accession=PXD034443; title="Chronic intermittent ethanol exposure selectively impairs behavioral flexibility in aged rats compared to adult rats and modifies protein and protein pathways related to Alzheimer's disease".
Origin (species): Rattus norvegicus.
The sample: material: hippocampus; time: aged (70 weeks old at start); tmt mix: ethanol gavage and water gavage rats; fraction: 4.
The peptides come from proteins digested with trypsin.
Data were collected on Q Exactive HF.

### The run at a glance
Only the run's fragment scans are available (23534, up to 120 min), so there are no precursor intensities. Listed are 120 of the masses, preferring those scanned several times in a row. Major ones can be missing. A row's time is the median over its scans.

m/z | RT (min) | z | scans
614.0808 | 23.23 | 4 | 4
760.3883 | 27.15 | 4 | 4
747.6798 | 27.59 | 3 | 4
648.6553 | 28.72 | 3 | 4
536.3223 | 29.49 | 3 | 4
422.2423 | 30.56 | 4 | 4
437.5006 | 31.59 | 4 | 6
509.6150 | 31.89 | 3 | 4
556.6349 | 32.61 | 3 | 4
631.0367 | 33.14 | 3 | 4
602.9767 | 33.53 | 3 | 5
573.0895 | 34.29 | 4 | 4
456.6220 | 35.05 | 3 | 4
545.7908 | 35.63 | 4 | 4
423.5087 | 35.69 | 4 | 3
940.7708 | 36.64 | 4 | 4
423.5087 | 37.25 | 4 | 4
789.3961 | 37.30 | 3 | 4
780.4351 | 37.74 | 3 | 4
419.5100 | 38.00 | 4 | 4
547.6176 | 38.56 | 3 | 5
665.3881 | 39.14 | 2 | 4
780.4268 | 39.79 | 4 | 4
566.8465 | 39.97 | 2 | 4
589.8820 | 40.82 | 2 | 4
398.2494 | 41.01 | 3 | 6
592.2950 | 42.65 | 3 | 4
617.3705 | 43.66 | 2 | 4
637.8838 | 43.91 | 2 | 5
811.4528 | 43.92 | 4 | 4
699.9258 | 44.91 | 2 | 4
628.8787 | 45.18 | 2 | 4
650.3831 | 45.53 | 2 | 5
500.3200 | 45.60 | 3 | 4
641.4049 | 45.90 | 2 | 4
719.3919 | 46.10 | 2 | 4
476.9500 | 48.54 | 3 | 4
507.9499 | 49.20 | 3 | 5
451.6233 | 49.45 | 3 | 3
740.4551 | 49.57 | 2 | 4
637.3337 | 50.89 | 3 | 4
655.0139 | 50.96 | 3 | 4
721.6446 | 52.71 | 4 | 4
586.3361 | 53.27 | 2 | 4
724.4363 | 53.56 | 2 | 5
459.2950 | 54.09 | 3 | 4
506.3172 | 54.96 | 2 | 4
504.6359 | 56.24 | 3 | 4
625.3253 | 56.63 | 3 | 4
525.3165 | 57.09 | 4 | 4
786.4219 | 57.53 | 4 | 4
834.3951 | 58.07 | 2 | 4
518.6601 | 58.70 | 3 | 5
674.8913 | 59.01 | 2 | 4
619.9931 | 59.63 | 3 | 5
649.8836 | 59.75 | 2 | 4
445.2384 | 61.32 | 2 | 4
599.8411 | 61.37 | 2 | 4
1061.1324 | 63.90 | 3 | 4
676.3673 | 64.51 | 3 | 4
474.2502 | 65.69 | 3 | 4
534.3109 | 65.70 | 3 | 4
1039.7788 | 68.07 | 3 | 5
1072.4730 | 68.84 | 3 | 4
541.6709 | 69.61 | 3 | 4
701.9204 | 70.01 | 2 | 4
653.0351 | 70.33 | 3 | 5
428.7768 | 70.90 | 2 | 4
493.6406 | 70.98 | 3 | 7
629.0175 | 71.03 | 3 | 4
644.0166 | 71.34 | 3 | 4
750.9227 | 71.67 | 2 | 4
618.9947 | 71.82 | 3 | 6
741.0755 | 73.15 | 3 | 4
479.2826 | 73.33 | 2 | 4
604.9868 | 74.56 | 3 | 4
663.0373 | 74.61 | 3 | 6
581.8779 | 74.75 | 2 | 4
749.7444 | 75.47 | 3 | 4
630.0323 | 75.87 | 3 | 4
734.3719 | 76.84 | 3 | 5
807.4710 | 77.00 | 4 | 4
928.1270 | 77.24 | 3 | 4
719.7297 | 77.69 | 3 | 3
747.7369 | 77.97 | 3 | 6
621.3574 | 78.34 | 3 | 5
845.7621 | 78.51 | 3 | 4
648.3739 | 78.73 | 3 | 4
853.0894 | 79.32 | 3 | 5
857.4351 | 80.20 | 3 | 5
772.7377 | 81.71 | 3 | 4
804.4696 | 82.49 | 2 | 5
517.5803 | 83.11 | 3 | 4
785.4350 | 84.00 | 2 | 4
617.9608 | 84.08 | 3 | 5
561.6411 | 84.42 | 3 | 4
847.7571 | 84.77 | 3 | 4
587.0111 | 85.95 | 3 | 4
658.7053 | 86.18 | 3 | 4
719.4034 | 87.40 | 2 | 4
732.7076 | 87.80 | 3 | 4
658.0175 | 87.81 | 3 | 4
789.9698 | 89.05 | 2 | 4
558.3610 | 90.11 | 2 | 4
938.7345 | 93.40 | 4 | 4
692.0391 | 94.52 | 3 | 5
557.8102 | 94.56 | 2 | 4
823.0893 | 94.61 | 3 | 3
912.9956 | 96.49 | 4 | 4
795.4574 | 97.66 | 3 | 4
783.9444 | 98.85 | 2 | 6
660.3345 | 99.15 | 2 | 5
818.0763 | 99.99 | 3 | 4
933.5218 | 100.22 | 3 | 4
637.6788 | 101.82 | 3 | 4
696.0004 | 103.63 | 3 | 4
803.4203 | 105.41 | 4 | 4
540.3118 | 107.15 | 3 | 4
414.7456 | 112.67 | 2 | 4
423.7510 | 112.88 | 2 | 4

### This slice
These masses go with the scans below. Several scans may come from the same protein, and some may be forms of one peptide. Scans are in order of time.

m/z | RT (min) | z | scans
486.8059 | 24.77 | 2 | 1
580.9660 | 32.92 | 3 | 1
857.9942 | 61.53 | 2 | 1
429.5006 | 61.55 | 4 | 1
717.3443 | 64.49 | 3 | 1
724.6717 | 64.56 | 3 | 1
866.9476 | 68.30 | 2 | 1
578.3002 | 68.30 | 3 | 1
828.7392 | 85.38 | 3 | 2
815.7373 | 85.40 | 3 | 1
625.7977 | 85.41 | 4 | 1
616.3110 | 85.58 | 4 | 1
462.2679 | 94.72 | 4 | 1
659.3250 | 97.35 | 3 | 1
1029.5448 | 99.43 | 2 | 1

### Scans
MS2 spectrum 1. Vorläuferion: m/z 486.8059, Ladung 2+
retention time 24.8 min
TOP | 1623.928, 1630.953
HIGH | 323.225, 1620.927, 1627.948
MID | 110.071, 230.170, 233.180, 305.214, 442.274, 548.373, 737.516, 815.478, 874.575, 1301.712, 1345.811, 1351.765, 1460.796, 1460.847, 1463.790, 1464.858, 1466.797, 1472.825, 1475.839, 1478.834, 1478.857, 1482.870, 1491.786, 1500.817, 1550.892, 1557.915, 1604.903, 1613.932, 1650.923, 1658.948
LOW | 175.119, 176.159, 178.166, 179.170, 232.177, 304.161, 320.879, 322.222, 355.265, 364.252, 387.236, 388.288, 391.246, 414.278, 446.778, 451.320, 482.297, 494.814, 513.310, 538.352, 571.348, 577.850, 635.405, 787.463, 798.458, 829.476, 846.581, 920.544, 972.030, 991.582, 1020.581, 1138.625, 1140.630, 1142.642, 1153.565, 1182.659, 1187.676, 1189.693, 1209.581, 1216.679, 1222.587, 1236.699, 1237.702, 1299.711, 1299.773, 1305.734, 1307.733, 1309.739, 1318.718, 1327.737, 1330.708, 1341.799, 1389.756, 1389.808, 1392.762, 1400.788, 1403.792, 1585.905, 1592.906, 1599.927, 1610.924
Top hit: not identified

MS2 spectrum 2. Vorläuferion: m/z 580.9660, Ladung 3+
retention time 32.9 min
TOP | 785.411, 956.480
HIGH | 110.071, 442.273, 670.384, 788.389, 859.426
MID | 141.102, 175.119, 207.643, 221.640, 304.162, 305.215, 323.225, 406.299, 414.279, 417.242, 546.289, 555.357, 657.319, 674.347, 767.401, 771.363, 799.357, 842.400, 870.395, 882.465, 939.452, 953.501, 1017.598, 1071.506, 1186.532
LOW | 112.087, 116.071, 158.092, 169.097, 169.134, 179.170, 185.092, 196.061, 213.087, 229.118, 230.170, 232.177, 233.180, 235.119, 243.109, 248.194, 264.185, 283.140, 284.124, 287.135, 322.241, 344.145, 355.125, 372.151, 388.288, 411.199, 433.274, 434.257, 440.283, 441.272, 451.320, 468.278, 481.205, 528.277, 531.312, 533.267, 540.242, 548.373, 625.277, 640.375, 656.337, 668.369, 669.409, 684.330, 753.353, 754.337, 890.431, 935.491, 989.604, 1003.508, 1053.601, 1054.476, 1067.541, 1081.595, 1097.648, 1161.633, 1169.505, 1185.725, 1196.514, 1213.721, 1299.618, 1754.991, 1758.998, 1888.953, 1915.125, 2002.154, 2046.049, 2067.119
Top hit: (+304.21)-HLDDPANQEIER (0.99)
Annotated peaks: 175.119: y1, 304.162: y2, 417.242: y3, 546.289: y4, 674.347: y5, 788.389: y6, 859.426: y7, 956.480: y8, 1071.506: y9, 1186.532: y10, 1299.618: y11, 442.273: b1, 221.640: b1++, 555.357: b2, 670.384: b3, 785.411: b4, 882.465: b5, 953.501: b6, 1067.541: b7, 158.092: y1-NH3, 287.135: y2-NH3, 528.277: y4-H2O, 656.337: y5-H2O, 657.319: y5-NH3, 771.363: y6-NH3, 842.400: y7-NH3, 939.452: y8-NH3, 1054.476: y9-NH3, 1169.505: y10-NH3, 767.401: b4-H2O, 935.491: b6-H2O, 414.279: a1, 141.102: int(PA-CO), 169.097: int(PA), 185.092: int(DP-CO), 213.087: int(DP), 229.118: int(LD), 243.109: int(NQ), 283.140: int(PAN), 284.124: int(DPA), 344.145: int(LDD), 372.151: int(NQE), 411.199: int(PANQ), 540.242: int(PANQE), 110.071: immonium H, 112.087: immonium R-NH3, 305.215: whole tag

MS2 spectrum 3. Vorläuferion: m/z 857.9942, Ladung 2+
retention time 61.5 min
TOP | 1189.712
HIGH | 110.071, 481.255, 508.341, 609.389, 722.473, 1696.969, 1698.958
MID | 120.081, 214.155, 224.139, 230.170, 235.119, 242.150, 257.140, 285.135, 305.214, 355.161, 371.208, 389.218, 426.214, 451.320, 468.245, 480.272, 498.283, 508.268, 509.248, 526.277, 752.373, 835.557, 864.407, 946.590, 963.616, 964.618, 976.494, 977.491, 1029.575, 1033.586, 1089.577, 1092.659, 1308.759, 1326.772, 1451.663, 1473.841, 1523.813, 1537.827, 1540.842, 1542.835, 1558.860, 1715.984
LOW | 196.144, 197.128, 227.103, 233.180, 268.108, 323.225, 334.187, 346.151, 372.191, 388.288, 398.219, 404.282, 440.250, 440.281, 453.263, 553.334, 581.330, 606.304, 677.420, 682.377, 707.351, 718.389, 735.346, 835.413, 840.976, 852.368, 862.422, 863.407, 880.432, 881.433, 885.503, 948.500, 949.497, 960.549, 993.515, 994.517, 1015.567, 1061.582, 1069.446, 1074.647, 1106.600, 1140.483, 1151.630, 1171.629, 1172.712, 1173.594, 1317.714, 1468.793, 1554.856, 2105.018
Top hit: QLFHPEQLITGK(+304.21) (0.99)
Annotated peaks: 451.320: y1, 508.341: y2, 609.389: y3, 722.473: y4, 835.557: y5, 963.616: y6, 1092.659: y7, 1189.712: y8, 1326.772: y9, 1473.841: y10, 242.150: b2, 389.218: b3, 526.277: b4, 752.373: b6, 880.432: b7, 993.515: b8, 1106.600: b9, 946.590: y6-NH3, 1074.647: y7-H2O, 1308.759: y9-H2O, 224.139: b2-H2O, 371.208: b3-H2O, 372.191: b3-NH3, 508.268: b4-H2O, 509.248: b4-NH3, 606.304: b5-NH3, 735.346: b6-NH3, 862.422: b7-H2O, 863.407: b7-NH3, 976.494: b8-NH3, 1089.577: b9-NH3, 214.155: a2, 498.283: a4, 227.103: int(PE), 235.119: int(HP), 257.140: int(FH-CO), 285.135: int(FH), 355.161: int(PEQ), 398.219: int(LFH), 468.245: int(PEQL), 581.330: int(PEQLI), 682.377: int(PEQLIT), 110.071: immonium H, 120.081: immonium F, 305.214: whole tag, 864.407: b7-NH3 iso1, 964.618: y6 iso1

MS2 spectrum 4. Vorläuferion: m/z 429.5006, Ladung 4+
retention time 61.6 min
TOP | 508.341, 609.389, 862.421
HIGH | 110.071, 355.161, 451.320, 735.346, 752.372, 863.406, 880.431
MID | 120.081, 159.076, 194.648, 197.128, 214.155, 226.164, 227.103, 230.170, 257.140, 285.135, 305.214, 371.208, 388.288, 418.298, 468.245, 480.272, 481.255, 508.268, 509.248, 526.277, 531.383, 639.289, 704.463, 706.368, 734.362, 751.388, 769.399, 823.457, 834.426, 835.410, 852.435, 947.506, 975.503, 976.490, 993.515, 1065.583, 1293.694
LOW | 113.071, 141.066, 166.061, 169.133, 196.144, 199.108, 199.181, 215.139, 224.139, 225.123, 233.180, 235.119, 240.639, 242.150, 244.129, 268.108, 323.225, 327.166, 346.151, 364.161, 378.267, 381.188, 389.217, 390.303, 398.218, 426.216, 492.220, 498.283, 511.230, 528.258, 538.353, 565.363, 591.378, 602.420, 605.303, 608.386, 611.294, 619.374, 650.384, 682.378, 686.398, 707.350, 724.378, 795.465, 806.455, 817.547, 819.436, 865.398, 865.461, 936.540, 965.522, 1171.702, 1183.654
The same neutral mass as scan 3, in a different charge state and at about the same time. Recurring here: scan 3's b3, b4, b6, b7, b8, y1, y2 and y3.
Top hit: QLFHPEQLITGK(+304.21) (0.99)
Annotated peaks: 451.320: y1, 226.164: y1++, 508.341: y2, 609.389: y3, 242.150: b2, 389.217: b3, 526.277: b4, 752.372: b6, 880.431: b7, 993.515: b8, 591.378: y3-H2O, 704.463: y4-H2O, 817.547: y5-H2O, 1171.702: y8-H2O, 224.139: b2-H2O, 225.123: b2-NH3, 371.208: b3-H2O, 508.268: b4-H2O, 509.248: b4-NH3, 734.362: b6-H2O, 735.346: b6-NH3, 862.421: b7-H2O, 863.406: b7-NH3, 975.503: b8-H2O, 976.490: b8-NH3, 214.155: a2, 498.283: a4, 724.378: a6, 852.435: a7, 965.522: a8, 141.066: int(TG-H2O), 159.076: int(TG), 197.128: int(IT-H2O), 199.108: int(PE-CO), 215.139: int(IT), 227.103: int(PE), 235.119: int(HP), 257.140: int(FH-CO), 285.135: int(FH), 346.151: int(HPE-H2O), 355.161: int(PEQ), 364.161: int(HPE), 398.218: int(LFH), 468.245: int(PEQL), 492.220: int(HPEQ), 511.230: int(FHPE), 682.378: int(PEQLIT), 110.071: immonium H, 120.081: immonium F, 305.214: whole tag

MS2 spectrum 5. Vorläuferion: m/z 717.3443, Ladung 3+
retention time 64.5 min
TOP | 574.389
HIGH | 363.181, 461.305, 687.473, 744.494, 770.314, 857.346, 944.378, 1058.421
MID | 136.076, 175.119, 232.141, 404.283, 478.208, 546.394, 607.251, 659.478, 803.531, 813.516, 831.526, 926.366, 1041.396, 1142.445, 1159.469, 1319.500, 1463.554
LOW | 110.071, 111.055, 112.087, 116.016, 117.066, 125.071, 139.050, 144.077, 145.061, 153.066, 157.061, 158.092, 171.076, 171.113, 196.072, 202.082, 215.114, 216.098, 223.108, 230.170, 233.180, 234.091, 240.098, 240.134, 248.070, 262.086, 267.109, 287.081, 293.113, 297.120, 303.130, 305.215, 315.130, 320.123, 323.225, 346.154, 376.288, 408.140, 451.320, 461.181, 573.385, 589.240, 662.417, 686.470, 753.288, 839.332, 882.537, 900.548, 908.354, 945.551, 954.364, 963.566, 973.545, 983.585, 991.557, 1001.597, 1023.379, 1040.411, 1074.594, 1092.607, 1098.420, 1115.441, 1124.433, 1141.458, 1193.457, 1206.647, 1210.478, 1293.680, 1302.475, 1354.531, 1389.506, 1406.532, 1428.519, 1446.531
Top hit: (+304.21)-VGLIGSC(+57.02)TNSSYEDMGR (0.99)
Annotated peaks: 175.119: y1, 232.141: y2, 363.181: y3, 478.208: y4, 607.251: y5, 770.314: y6, 857.346: y7, 944.378: y8, 1058.421: y9, 1159.469: y10, 1319.500: y11, 1406.532: y12, 1463.554: y13, 404.283: b1, 461.305: b2, 574.389: b3, 687.473: b4, 744.494: b5, 831.526: b6, 991.557: b7, 1092.607: b8, 1206.647: b9, 1293.680: b10, 158.092: y1-NH3, 215.114: y2-NH3, 346.154: y3-NH3, 461.181: y4-NH3, 589.240: y5-H2O, 753.288: y6-NH3, 839.332: y7-H2O, 926.366: y8-H2O, 1040.411: y9-H2O, 1041.396: y9-NH3, 1141.458: y10-H2O, 1142.445: y10-NH3, 1302.475: y11-NH3, 1389.506: y12-NH3, 1446.531: y13-NH3, 813.516: b6-H2O, 973.545: b7-H2O, 1074.594: b8-H2O, 376.288: a1, 546.394: a3, 659.478: a4, 803.531: a6, 963.566: a7, 117.066: int(GS-CO), 145.061: int(GS), 171.113: int(GL), 202.082: int(NS), 216.098: int(TN), 234.091: int(C(+57.02)T-CO), 248.070: int(SC(+57.02)), 262.086: int(C(+57.02)T), 293.113: int(YE), 303.130: int(TNS), 408.140: int(YED), 112.087: immonium R-NH3, 136.076: immonium Y, 305.215: whole tag

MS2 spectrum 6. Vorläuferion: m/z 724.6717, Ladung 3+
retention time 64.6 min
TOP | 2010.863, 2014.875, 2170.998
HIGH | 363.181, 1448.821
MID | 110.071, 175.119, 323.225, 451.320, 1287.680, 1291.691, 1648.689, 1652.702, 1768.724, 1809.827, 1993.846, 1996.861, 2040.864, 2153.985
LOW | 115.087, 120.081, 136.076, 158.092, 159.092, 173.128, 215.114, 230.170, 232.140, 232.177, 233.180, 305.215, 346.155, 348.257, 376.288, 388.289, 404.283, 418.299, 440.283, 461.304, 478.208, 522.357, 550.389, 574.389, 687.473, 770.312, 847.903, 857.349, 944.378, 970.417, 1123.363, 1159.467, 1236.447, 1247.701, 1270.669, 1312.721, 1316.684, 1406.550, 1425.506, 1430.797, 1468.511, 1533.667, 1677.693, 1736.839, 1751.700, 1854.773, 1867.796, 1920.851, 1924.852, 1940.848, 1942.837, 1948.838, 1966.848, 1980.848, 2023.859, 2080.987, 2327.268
Top hit: no confident match

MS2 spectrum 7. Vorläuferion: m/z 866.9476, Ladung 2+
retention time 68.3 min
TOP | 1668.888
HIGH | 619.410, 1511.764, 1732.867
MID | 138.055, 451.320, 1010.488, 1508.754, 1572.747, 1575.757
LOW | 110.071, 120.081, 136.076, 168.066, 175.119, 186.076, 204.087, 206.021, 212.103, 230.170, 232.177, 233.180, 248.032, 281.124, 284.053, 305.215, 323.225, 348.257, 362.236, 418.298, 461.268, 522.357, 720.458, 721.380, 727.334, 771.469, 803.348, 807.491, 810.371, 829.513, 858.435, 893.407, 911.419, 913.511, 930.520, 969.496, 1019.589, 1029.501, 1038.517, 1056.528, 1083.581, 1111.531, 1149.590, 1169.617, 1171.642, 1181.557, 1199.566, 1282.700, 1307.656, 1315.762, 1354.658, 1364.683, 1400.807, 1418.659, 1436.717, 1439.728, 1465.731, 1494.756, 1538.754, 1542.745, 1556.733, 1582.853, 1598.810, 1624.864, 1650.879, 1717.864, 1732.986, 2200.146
Top hit: (+304.21)-GGTGSGFTSLLM(+15.99)ER (0.75)
Annotated peaks: 175.119: y1, 362.236: b1, 721.380: b6, 969.496: b8, 1056.528: b9, 1169.617: b10, 1282.700: b11, 1149.590: y11-CH4SO, 1307.656: y13-CH4SO, 1038.517: b9-H2O, 858.435: precursor-NH3++, 120.081: immonium F, 305.215: whole tag

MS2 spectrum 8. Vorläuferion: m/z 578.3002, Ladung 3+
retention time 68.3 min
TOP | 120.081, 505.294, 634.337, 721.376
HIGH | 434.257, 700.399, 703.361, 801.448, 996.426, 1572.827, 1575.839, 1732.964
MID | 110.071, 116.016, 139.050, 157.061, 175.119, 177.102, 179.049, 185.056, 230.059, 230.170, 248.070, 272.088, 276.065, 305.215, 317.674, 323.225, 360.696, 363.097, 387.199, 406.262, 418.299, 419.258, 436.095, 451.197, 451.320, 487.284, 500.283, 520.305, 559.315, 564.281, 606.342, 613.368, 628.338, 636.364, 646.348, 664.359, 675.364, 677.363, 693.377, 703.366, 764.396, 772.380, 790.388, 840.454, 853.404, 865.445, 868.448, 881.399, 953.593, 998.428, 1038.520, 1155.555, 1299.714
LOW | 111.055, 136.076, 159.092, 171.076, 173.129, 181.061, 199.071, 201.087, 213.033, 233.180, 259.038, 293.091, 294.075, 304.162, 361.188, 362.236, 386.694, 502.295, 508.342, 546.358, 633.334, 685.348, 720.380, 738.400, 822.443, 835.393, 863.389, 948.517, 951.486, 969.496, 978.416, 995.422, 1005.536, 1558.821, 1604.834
Top hit: (+304.21)-GGTGSGFTSLLM(+15.99)ER (0.99)
Annotated peaks: 175.119: y1, 304.162: y2, 451.197: y3, 564.281: y4, 677.363: y5, 764.396: y6, 865.445: y7, 362.236: b1, 419.258: b2, 520.305: b3, 664.359: b5, 721.376: b6, 868.448: b7, 969.496: b8, 387.199: y3-CH4SO, 500.283: y4-CH4SO, 613.368: y5-CH4SO, 700.399: y6-CH4SO, 801.448: y7-CH4SO, 948.517: y8-CH4SO, 1005.536: y9-CH4SO, 502.295: b3-H2O, 559.315: b4-H2O, 646.348: b5-H2O, 703.366: b6-H2O, 951.486: b8-H2O, 1038.520: b9-H2O, 636.364: a5, 840.454: a7, 120.081: immonium F, 305.215: whole tag

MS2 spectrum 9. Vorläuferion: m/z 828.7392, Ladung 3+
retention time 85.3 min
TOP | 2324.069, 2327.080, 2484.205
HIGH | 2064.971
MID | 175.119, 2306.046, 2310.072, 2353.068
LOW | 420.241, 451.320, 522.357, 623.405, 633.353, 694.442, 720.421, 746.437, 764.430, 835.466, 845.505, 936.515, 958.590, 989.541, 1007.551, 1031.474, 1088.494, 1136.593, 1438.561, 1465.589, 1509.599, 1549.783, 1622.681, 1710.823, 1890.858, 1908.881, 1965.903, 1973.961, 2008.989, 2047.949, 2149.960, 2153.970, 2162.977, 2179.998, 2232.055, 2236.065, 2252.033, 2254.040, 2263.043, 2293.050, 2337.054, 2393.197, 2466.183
Top hit: unknown

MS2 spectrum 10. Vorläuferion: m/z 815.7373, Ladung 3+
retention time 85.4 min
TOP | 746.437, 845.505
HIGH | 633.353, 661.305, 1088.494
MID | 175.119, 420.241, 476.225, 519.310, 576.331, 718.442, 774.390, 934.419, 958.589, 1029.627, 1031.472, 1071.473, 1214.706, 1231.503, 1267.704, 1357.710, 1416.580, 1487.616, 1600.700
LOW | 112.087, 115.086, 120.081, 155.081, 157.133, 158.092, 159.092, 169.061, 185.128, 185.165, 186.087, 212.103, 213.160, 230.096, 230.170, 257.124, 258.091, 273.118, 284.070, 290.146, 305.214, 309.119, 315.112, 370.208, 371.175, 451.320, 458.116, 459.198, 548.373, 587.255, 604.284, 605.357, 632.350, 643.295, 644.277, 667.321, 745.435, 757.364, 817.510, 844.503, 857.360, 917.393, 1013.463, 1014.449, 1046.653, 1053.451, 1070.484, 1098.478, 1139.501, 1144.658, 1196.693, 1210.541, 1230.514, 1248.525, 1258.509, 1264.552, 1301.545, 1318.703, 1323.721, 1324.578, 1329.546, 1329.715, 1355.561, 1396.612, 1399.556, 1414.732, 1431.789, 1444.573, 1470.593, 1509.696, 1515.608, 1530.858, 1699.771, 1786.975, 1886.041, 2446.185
Top hit: (+304.21)-DVGGIVLAN(-17.03)AC(+57.02)GPC(+57.02)IGQWDR (0.75)
Annotated peaks: 175.119: y1, 290.146: y2, 476.225: y3, 604.284: y4, 661.305: y5, 774.390: y6, 934.419: y7, 1031.472: y8, 1088.494: y9, 1248.525: y10, 1416.580: y12, 1487.616: y13, 1600.700: y14, 1699.771: y15, 420.241: b1, 519.310: b2, 576.331: b3, 633.353: b4, 746.437: b5, 845.505: b6, 958.589: b7, 1029.627: b8, 1357.710: b11, 1414.732: b12, 158.092: y1-NH3, 273.118: y2-NH3, 459.198: y3-NH3, 587.255: y4-NH3, 643.295: y5-H2O, 644.277: y5-NH3, 757.364: y6-NH3, 917.393: y7-NH3, 1013.463: y8-H2O, 1014.449: y8-NH3, 1070.484: y9-H2O, 1071.473: y9-NH3, 1230.514: y10-H2O, 1231.503: y10-NH3, 1301.545: y11-H2O, 1399.556: y12-NH3, 1470.593: y13-NH3, 605.357: a4, 718.442: a5, 817.510: a6, 1329.715: a11, 155.081: int(GP), 157.133: int(LA-CO), 169.061: int(AN(-17.03)), 185.128: int(LA), 185.165: int(IV-CO), 186.087: int(GQ), 213.160: int(IV), 230.096: int(PC(+57.02)-CO), 258.091: int(PC(+57.02)), 315.112: int(C(+57.02)GP), 371.175: int(PC(+57.02)I), 112.087: immonium R-NH3, 159.092: immonium W, 305.214: whole tag

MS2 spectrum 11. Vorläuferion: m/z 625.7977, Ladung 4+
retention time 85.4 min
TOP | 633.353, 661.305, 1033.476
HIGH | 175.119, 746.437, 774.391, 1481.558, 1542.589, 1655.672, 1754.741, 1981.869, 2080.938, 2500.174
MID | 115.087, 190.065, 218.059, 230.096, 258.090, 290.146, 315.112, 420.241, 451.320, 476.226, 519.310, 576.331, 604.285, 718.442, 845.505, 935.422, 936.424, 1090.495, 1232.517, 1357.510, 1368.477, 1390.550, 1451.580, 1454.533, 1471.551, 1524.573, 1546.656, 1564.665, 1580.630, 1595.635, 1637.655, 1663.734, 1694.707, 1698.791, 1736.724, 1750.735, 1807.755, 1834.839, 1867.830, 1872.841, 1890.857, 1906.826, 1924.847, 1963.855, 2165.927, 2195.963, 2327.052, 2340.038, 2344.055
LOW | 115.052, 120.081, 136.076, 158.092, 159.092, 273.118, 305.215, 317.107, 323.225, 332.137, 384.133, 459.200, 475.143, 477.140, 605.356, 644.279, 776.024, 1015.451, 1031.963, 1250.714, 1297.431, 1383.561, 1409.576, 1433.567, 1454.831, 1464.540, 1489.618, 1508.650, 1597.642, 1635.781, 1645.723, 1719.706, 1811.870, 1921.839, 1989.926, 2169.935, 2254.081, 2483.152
Top hit: no reliable match

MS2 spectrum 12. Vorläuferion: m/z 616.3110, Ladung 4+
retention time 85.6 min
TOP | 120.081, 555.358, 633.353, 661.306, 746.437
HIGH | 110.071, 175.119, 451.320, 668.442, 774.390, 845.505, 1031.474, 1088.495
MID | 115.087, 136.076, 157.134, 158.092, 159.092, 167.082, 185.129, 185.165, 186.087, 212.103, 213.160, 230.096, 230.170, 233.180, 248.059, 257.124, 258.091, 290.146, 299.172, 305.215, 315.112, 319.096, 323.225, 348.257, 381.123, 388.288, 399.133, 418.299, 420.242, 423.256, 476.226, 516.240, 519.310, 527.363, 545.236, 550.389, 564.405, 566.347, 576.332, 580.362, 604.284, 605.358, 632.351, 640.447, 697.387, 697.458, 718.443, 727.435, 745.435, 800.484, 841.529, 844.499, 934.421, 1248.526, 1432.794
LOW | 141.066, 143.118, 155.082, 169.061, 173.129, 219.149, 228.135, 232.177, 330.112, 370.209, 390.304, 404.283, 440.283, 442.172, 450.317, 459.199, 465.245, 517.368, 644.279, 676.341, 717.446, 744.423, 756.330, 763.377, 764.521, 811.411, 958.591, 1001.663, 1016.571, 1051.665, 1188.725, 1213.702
Top hit: (+304.21)-DVGGIVLANAC(+57.02)GPC(+57.02)IGQWDR (0.99)
Annotated peaks: 175.119: y1, 290.146: y2, 476.226: y3, 604.284: y4, 661.306: y5, 774.390: y6, 934.421: y7, 1031.474: y8, 516.240: y8++, 1088.495: y9, 1248.526: y10, 420.242: b1, 519.310: b2, 576.332: b3, 633.353: b4, 746.437: b5, 845.505: b6, 958.591: b7, 158.092: y1-NH3, 459.199: y3-NH3, 644.279: y5-NH3, 605.358: a4, 718.443: a5, 155.082: int(GP), 157.134: int(LA-CO), 185.129: int(LA), 185.165: int(IV-CO), 186.087: int(AN), 213.160: int(IV), 228.135: int(GGI), 230.096: int(PC(+57.02)-CO), 257.124: int(ANA), 258.091: int(PC(+57.02)), 299.172: int(LAN), 315.112: int(C(+57.02)GP), 370.209: int(LANA), 159.092: immonium W, 305.215: whole tag

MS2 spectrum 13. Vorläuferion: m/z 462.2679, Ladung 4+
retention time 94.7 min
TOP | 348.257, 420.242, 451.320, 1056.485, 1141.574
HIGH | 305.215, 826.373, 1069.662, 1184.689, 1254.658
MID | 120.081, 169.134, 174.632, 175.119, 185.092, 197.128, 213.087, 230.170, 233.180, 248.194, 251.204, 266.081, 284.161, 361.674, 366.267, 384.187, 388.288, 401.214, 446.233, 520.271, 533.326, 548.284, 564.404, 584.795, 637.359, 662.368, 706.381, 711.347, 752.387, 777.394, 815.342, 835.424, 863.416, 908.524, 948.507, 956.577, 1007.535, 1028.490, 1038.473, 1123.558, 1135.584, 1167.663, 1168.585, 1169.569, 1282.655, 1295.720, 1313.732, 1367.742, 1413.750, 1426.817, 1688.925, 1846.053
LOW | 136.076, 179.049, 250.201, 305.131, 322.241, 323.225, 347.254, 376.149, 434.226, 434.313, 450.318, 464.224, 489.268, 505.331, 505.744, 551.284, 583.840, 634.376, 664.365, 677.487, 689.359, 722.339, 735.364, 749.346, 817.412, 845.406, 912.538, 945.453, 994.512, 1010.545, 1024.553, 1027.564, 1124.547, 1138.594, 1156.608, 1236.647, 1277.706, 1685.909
Top hit: no peptide assigned

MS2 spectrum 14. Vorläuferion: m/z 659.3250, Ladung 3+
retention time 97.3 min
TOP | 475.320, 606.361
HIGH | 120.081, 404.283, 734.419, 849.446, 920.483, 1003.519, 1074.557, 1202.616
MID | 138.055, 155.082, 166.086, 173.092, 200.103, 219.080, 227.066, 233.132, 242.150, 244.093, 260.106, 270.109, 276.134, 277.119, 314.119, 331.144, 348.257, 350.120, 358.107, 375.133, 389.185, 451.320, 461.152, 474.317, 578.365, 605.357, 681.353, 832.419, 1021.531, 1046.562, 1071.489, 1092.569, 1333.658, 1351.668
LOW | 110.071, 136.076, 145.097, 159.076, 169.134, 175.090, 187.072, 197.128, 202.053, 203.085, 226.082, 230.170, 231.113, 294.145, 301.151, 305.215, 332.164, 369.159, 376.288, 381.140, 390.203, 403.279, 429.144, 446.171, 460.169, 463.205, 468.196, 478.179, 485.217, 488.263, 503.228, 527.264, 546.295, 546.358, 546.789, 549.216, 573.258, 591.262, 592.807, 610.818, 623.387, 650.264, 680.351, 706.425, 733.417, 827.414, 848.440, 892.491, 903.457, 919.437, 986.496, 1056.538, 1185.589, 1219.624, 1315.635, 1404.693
Top hit: (+304.21)-VAMQDATAQMAM(+15.99)LQF (0.85); (+304.21)-VAMQDATAQM(+15.99)AMLQF (0.10)
Annotated peaks (best match): 166.086: y1, 294.145: y2, 404.283: b1, 475.320: b2, 606.361: b3, 734.419: b4, 849.446: b5, 920.483: b6, 1021.531: b7, 1092.569: b8, 1351.668: b10, 276.134: y2-H2O, 277.119: y2-NH3, 390.203: y3-NH3, 832.419: b5-NH3, 903.457: b6-NH3, 1003.519: b7-H2O, 1074.557: b8-H2O, 1202.616: b9-H2O, 1333.658: b10-H2O, 1404.693: b11-H2O, 376.288: a1, 578.365: a3, 706.425: a4, 892.491: a6, 145.097: int(AT-CO), 155.082: int(AT-H2O), 159.076: int(DA-CO), 173.092: int(AT), 175.090: int(AM-CO), 187.072: int(DA), 200.103: int(AQ), 203.085: int(AM), 219.080: int(AM(+15.99)), 242.150: int(LQ), 244.093: int(QD), 260.106: int(MQ), 301.151: int(TAQ), 331.144: int(AMQ), 332.164: int(AM(+15.99)L), 350.120: int(MAM(+15.99)), 375.133: int(MQD), 389.185: int(M(+15.99)LQ), 446.171: int(AMQD), 463.205: int(MAM(+15.99)L), 478.179: int(QMAM(+15.99)), 120.081: immonium F, 305.215: whole tag

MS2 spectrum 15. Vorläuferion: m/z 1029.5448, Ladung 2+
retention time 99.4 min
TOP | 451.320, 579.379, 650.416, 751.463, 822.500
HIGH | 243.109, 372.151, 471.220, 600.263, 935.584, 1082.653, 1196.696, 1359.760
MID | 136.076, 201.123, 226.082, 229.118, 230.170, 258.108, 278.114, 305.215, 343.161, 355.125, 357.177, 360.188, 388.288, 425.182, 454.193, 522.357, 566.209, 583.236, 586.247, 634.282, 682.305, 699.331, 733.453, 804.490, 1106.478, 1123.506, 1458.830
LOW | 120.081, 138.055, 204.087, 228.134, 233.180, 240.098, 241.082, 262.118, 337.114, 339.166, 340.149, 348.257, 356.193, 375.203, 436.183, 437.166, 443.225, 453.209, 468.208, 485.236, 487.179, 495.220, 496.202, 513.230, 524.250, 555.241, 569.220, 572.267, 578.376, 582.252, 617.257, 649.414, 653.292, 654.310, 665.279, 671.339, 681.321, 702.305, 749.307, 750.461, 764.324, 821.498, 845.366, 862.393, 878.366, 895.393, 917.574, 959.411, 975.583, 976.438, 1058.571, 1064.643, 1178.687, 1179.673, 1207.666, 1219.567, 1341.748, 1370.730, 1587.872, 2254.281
Top hit: DINQEVYNFLATAGAK(+304.21) (0.99)
Annotated peaks: 451.320: y1, 522.357: y2, 579.379: y3, 650.416: y4, 751.463: y5, 822.500: y6, 935.584: y7, 1082.653: y8, 1196.696: y9, 1359.760: y10, 1458.830: y11, 1587.872: y12, 229.118: b2, 343.161: b3, 471.220: b4, 600.263: b5, 699.331: b6, 862.393: b7, 976.438: b8, 1123.506: b9, 733.453: y5-H2O, 804.490: y6-H2O, 917.574: y7-H2O, 1064.643: y8-H2O, 1178.687: y9-H2O, 1179.673: y9-NH3, 1341.748: y10-H2O, 453.209: b4-H2O, 454.193: b4-NH3, 582.252: b5-H2O, 583.236: b5-NH3, 681.321: b6-H2O, 682.305: b6-NH3, 845.366: b7-NH3, 959.411: b8-NH3, 1106.478: b9-NH3, 1219.567: b10-NH3, 201.123: a2, 443.225: a4, 572.267: a5, 671.339: a6, 228.134: int(IN), 240.098: int(QE-H2O), 243.109: int(NQ), 258.108: int(QE), 262.118: int(NF), 278.114: int(YN), 339.166: int(QEV-H2O), 356.193: int(INQ), 357.177: int(QEV), 372.151: int(NQE), 375.203: int(NFL), 425.182: int(YNF), 485.236: int(INQE), 524.250: int(VYNF), 120.081: immonium F, 136.076: immonium Y, 305.215: whole tag

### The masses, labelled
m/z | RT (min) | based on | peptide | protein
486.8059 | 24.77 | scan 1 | unassigned | -
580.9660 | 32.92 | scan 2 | (+304.21)-HLDDPANQEIER | Aco2
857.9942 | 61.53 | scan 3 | QLFHPEQLITGK(+304.21) | Tuba1a (or a close relative)
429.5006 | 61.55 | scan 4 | QLFHPEQLITGK(+304.21) | Tuba1a (or a close relative)
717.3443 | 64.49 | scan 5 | (+304.21)-VGLIGSC(+57.02)TNSSYEDMGR | Aco2
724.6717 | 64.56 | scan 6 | unassigned | -
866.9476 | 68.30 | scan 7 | (+304.21)-GGTGSGFTSLLM(+15.99)ER (uncertain) | Tuba1a (or a close relative), if the peptide is right
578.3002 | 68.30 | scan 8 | (+304.21)-GGTGSGFTSLLM(+15.99)ER | Tuba1a (or a close relative)
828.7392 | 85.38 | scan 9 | unassigned | -
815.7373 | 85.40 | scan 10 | (+304.21)-DVGGIVLAN(-17.03)AC(+57.02)GPC(+57.02)IGQWDR (uncertain) | Aco2, if the peptide is right
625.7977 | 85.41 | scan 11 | unassigned | -
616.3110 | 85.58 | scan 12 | (+304.21)-DVGGIVLANAC(+57.02)GPC(+57.02)IGQWDR | Aco2
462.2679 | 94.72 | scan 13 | unassigned | -
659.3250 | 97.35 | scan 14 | (+304.21)-VAMQDATAQMAM(+15.99)LQF (site uncertain) | Aco2
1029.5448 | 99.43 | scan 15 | DINQEVYNFLATAGAK(+304.21) | Aco2

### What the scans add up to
- Scans 2, 5, 12, 14 and 15: 5 peptides of Aconitate hydratase, mitochondrial (Aco2, Q9ER34). These scans cover residues 73-84, 96-110, 145-160, 379-395 and 438-457 of its 780 residues. Scan 10 may belong here too.
- Scans 3, 4 and 8: 2 peptides of Tubulin alpha-1A chain (Tuba1a, P68370). These scans cover residues 85-96 and 143-156 of its 451 residues. Each could also come from a close relative. Scan 7 may belong here too.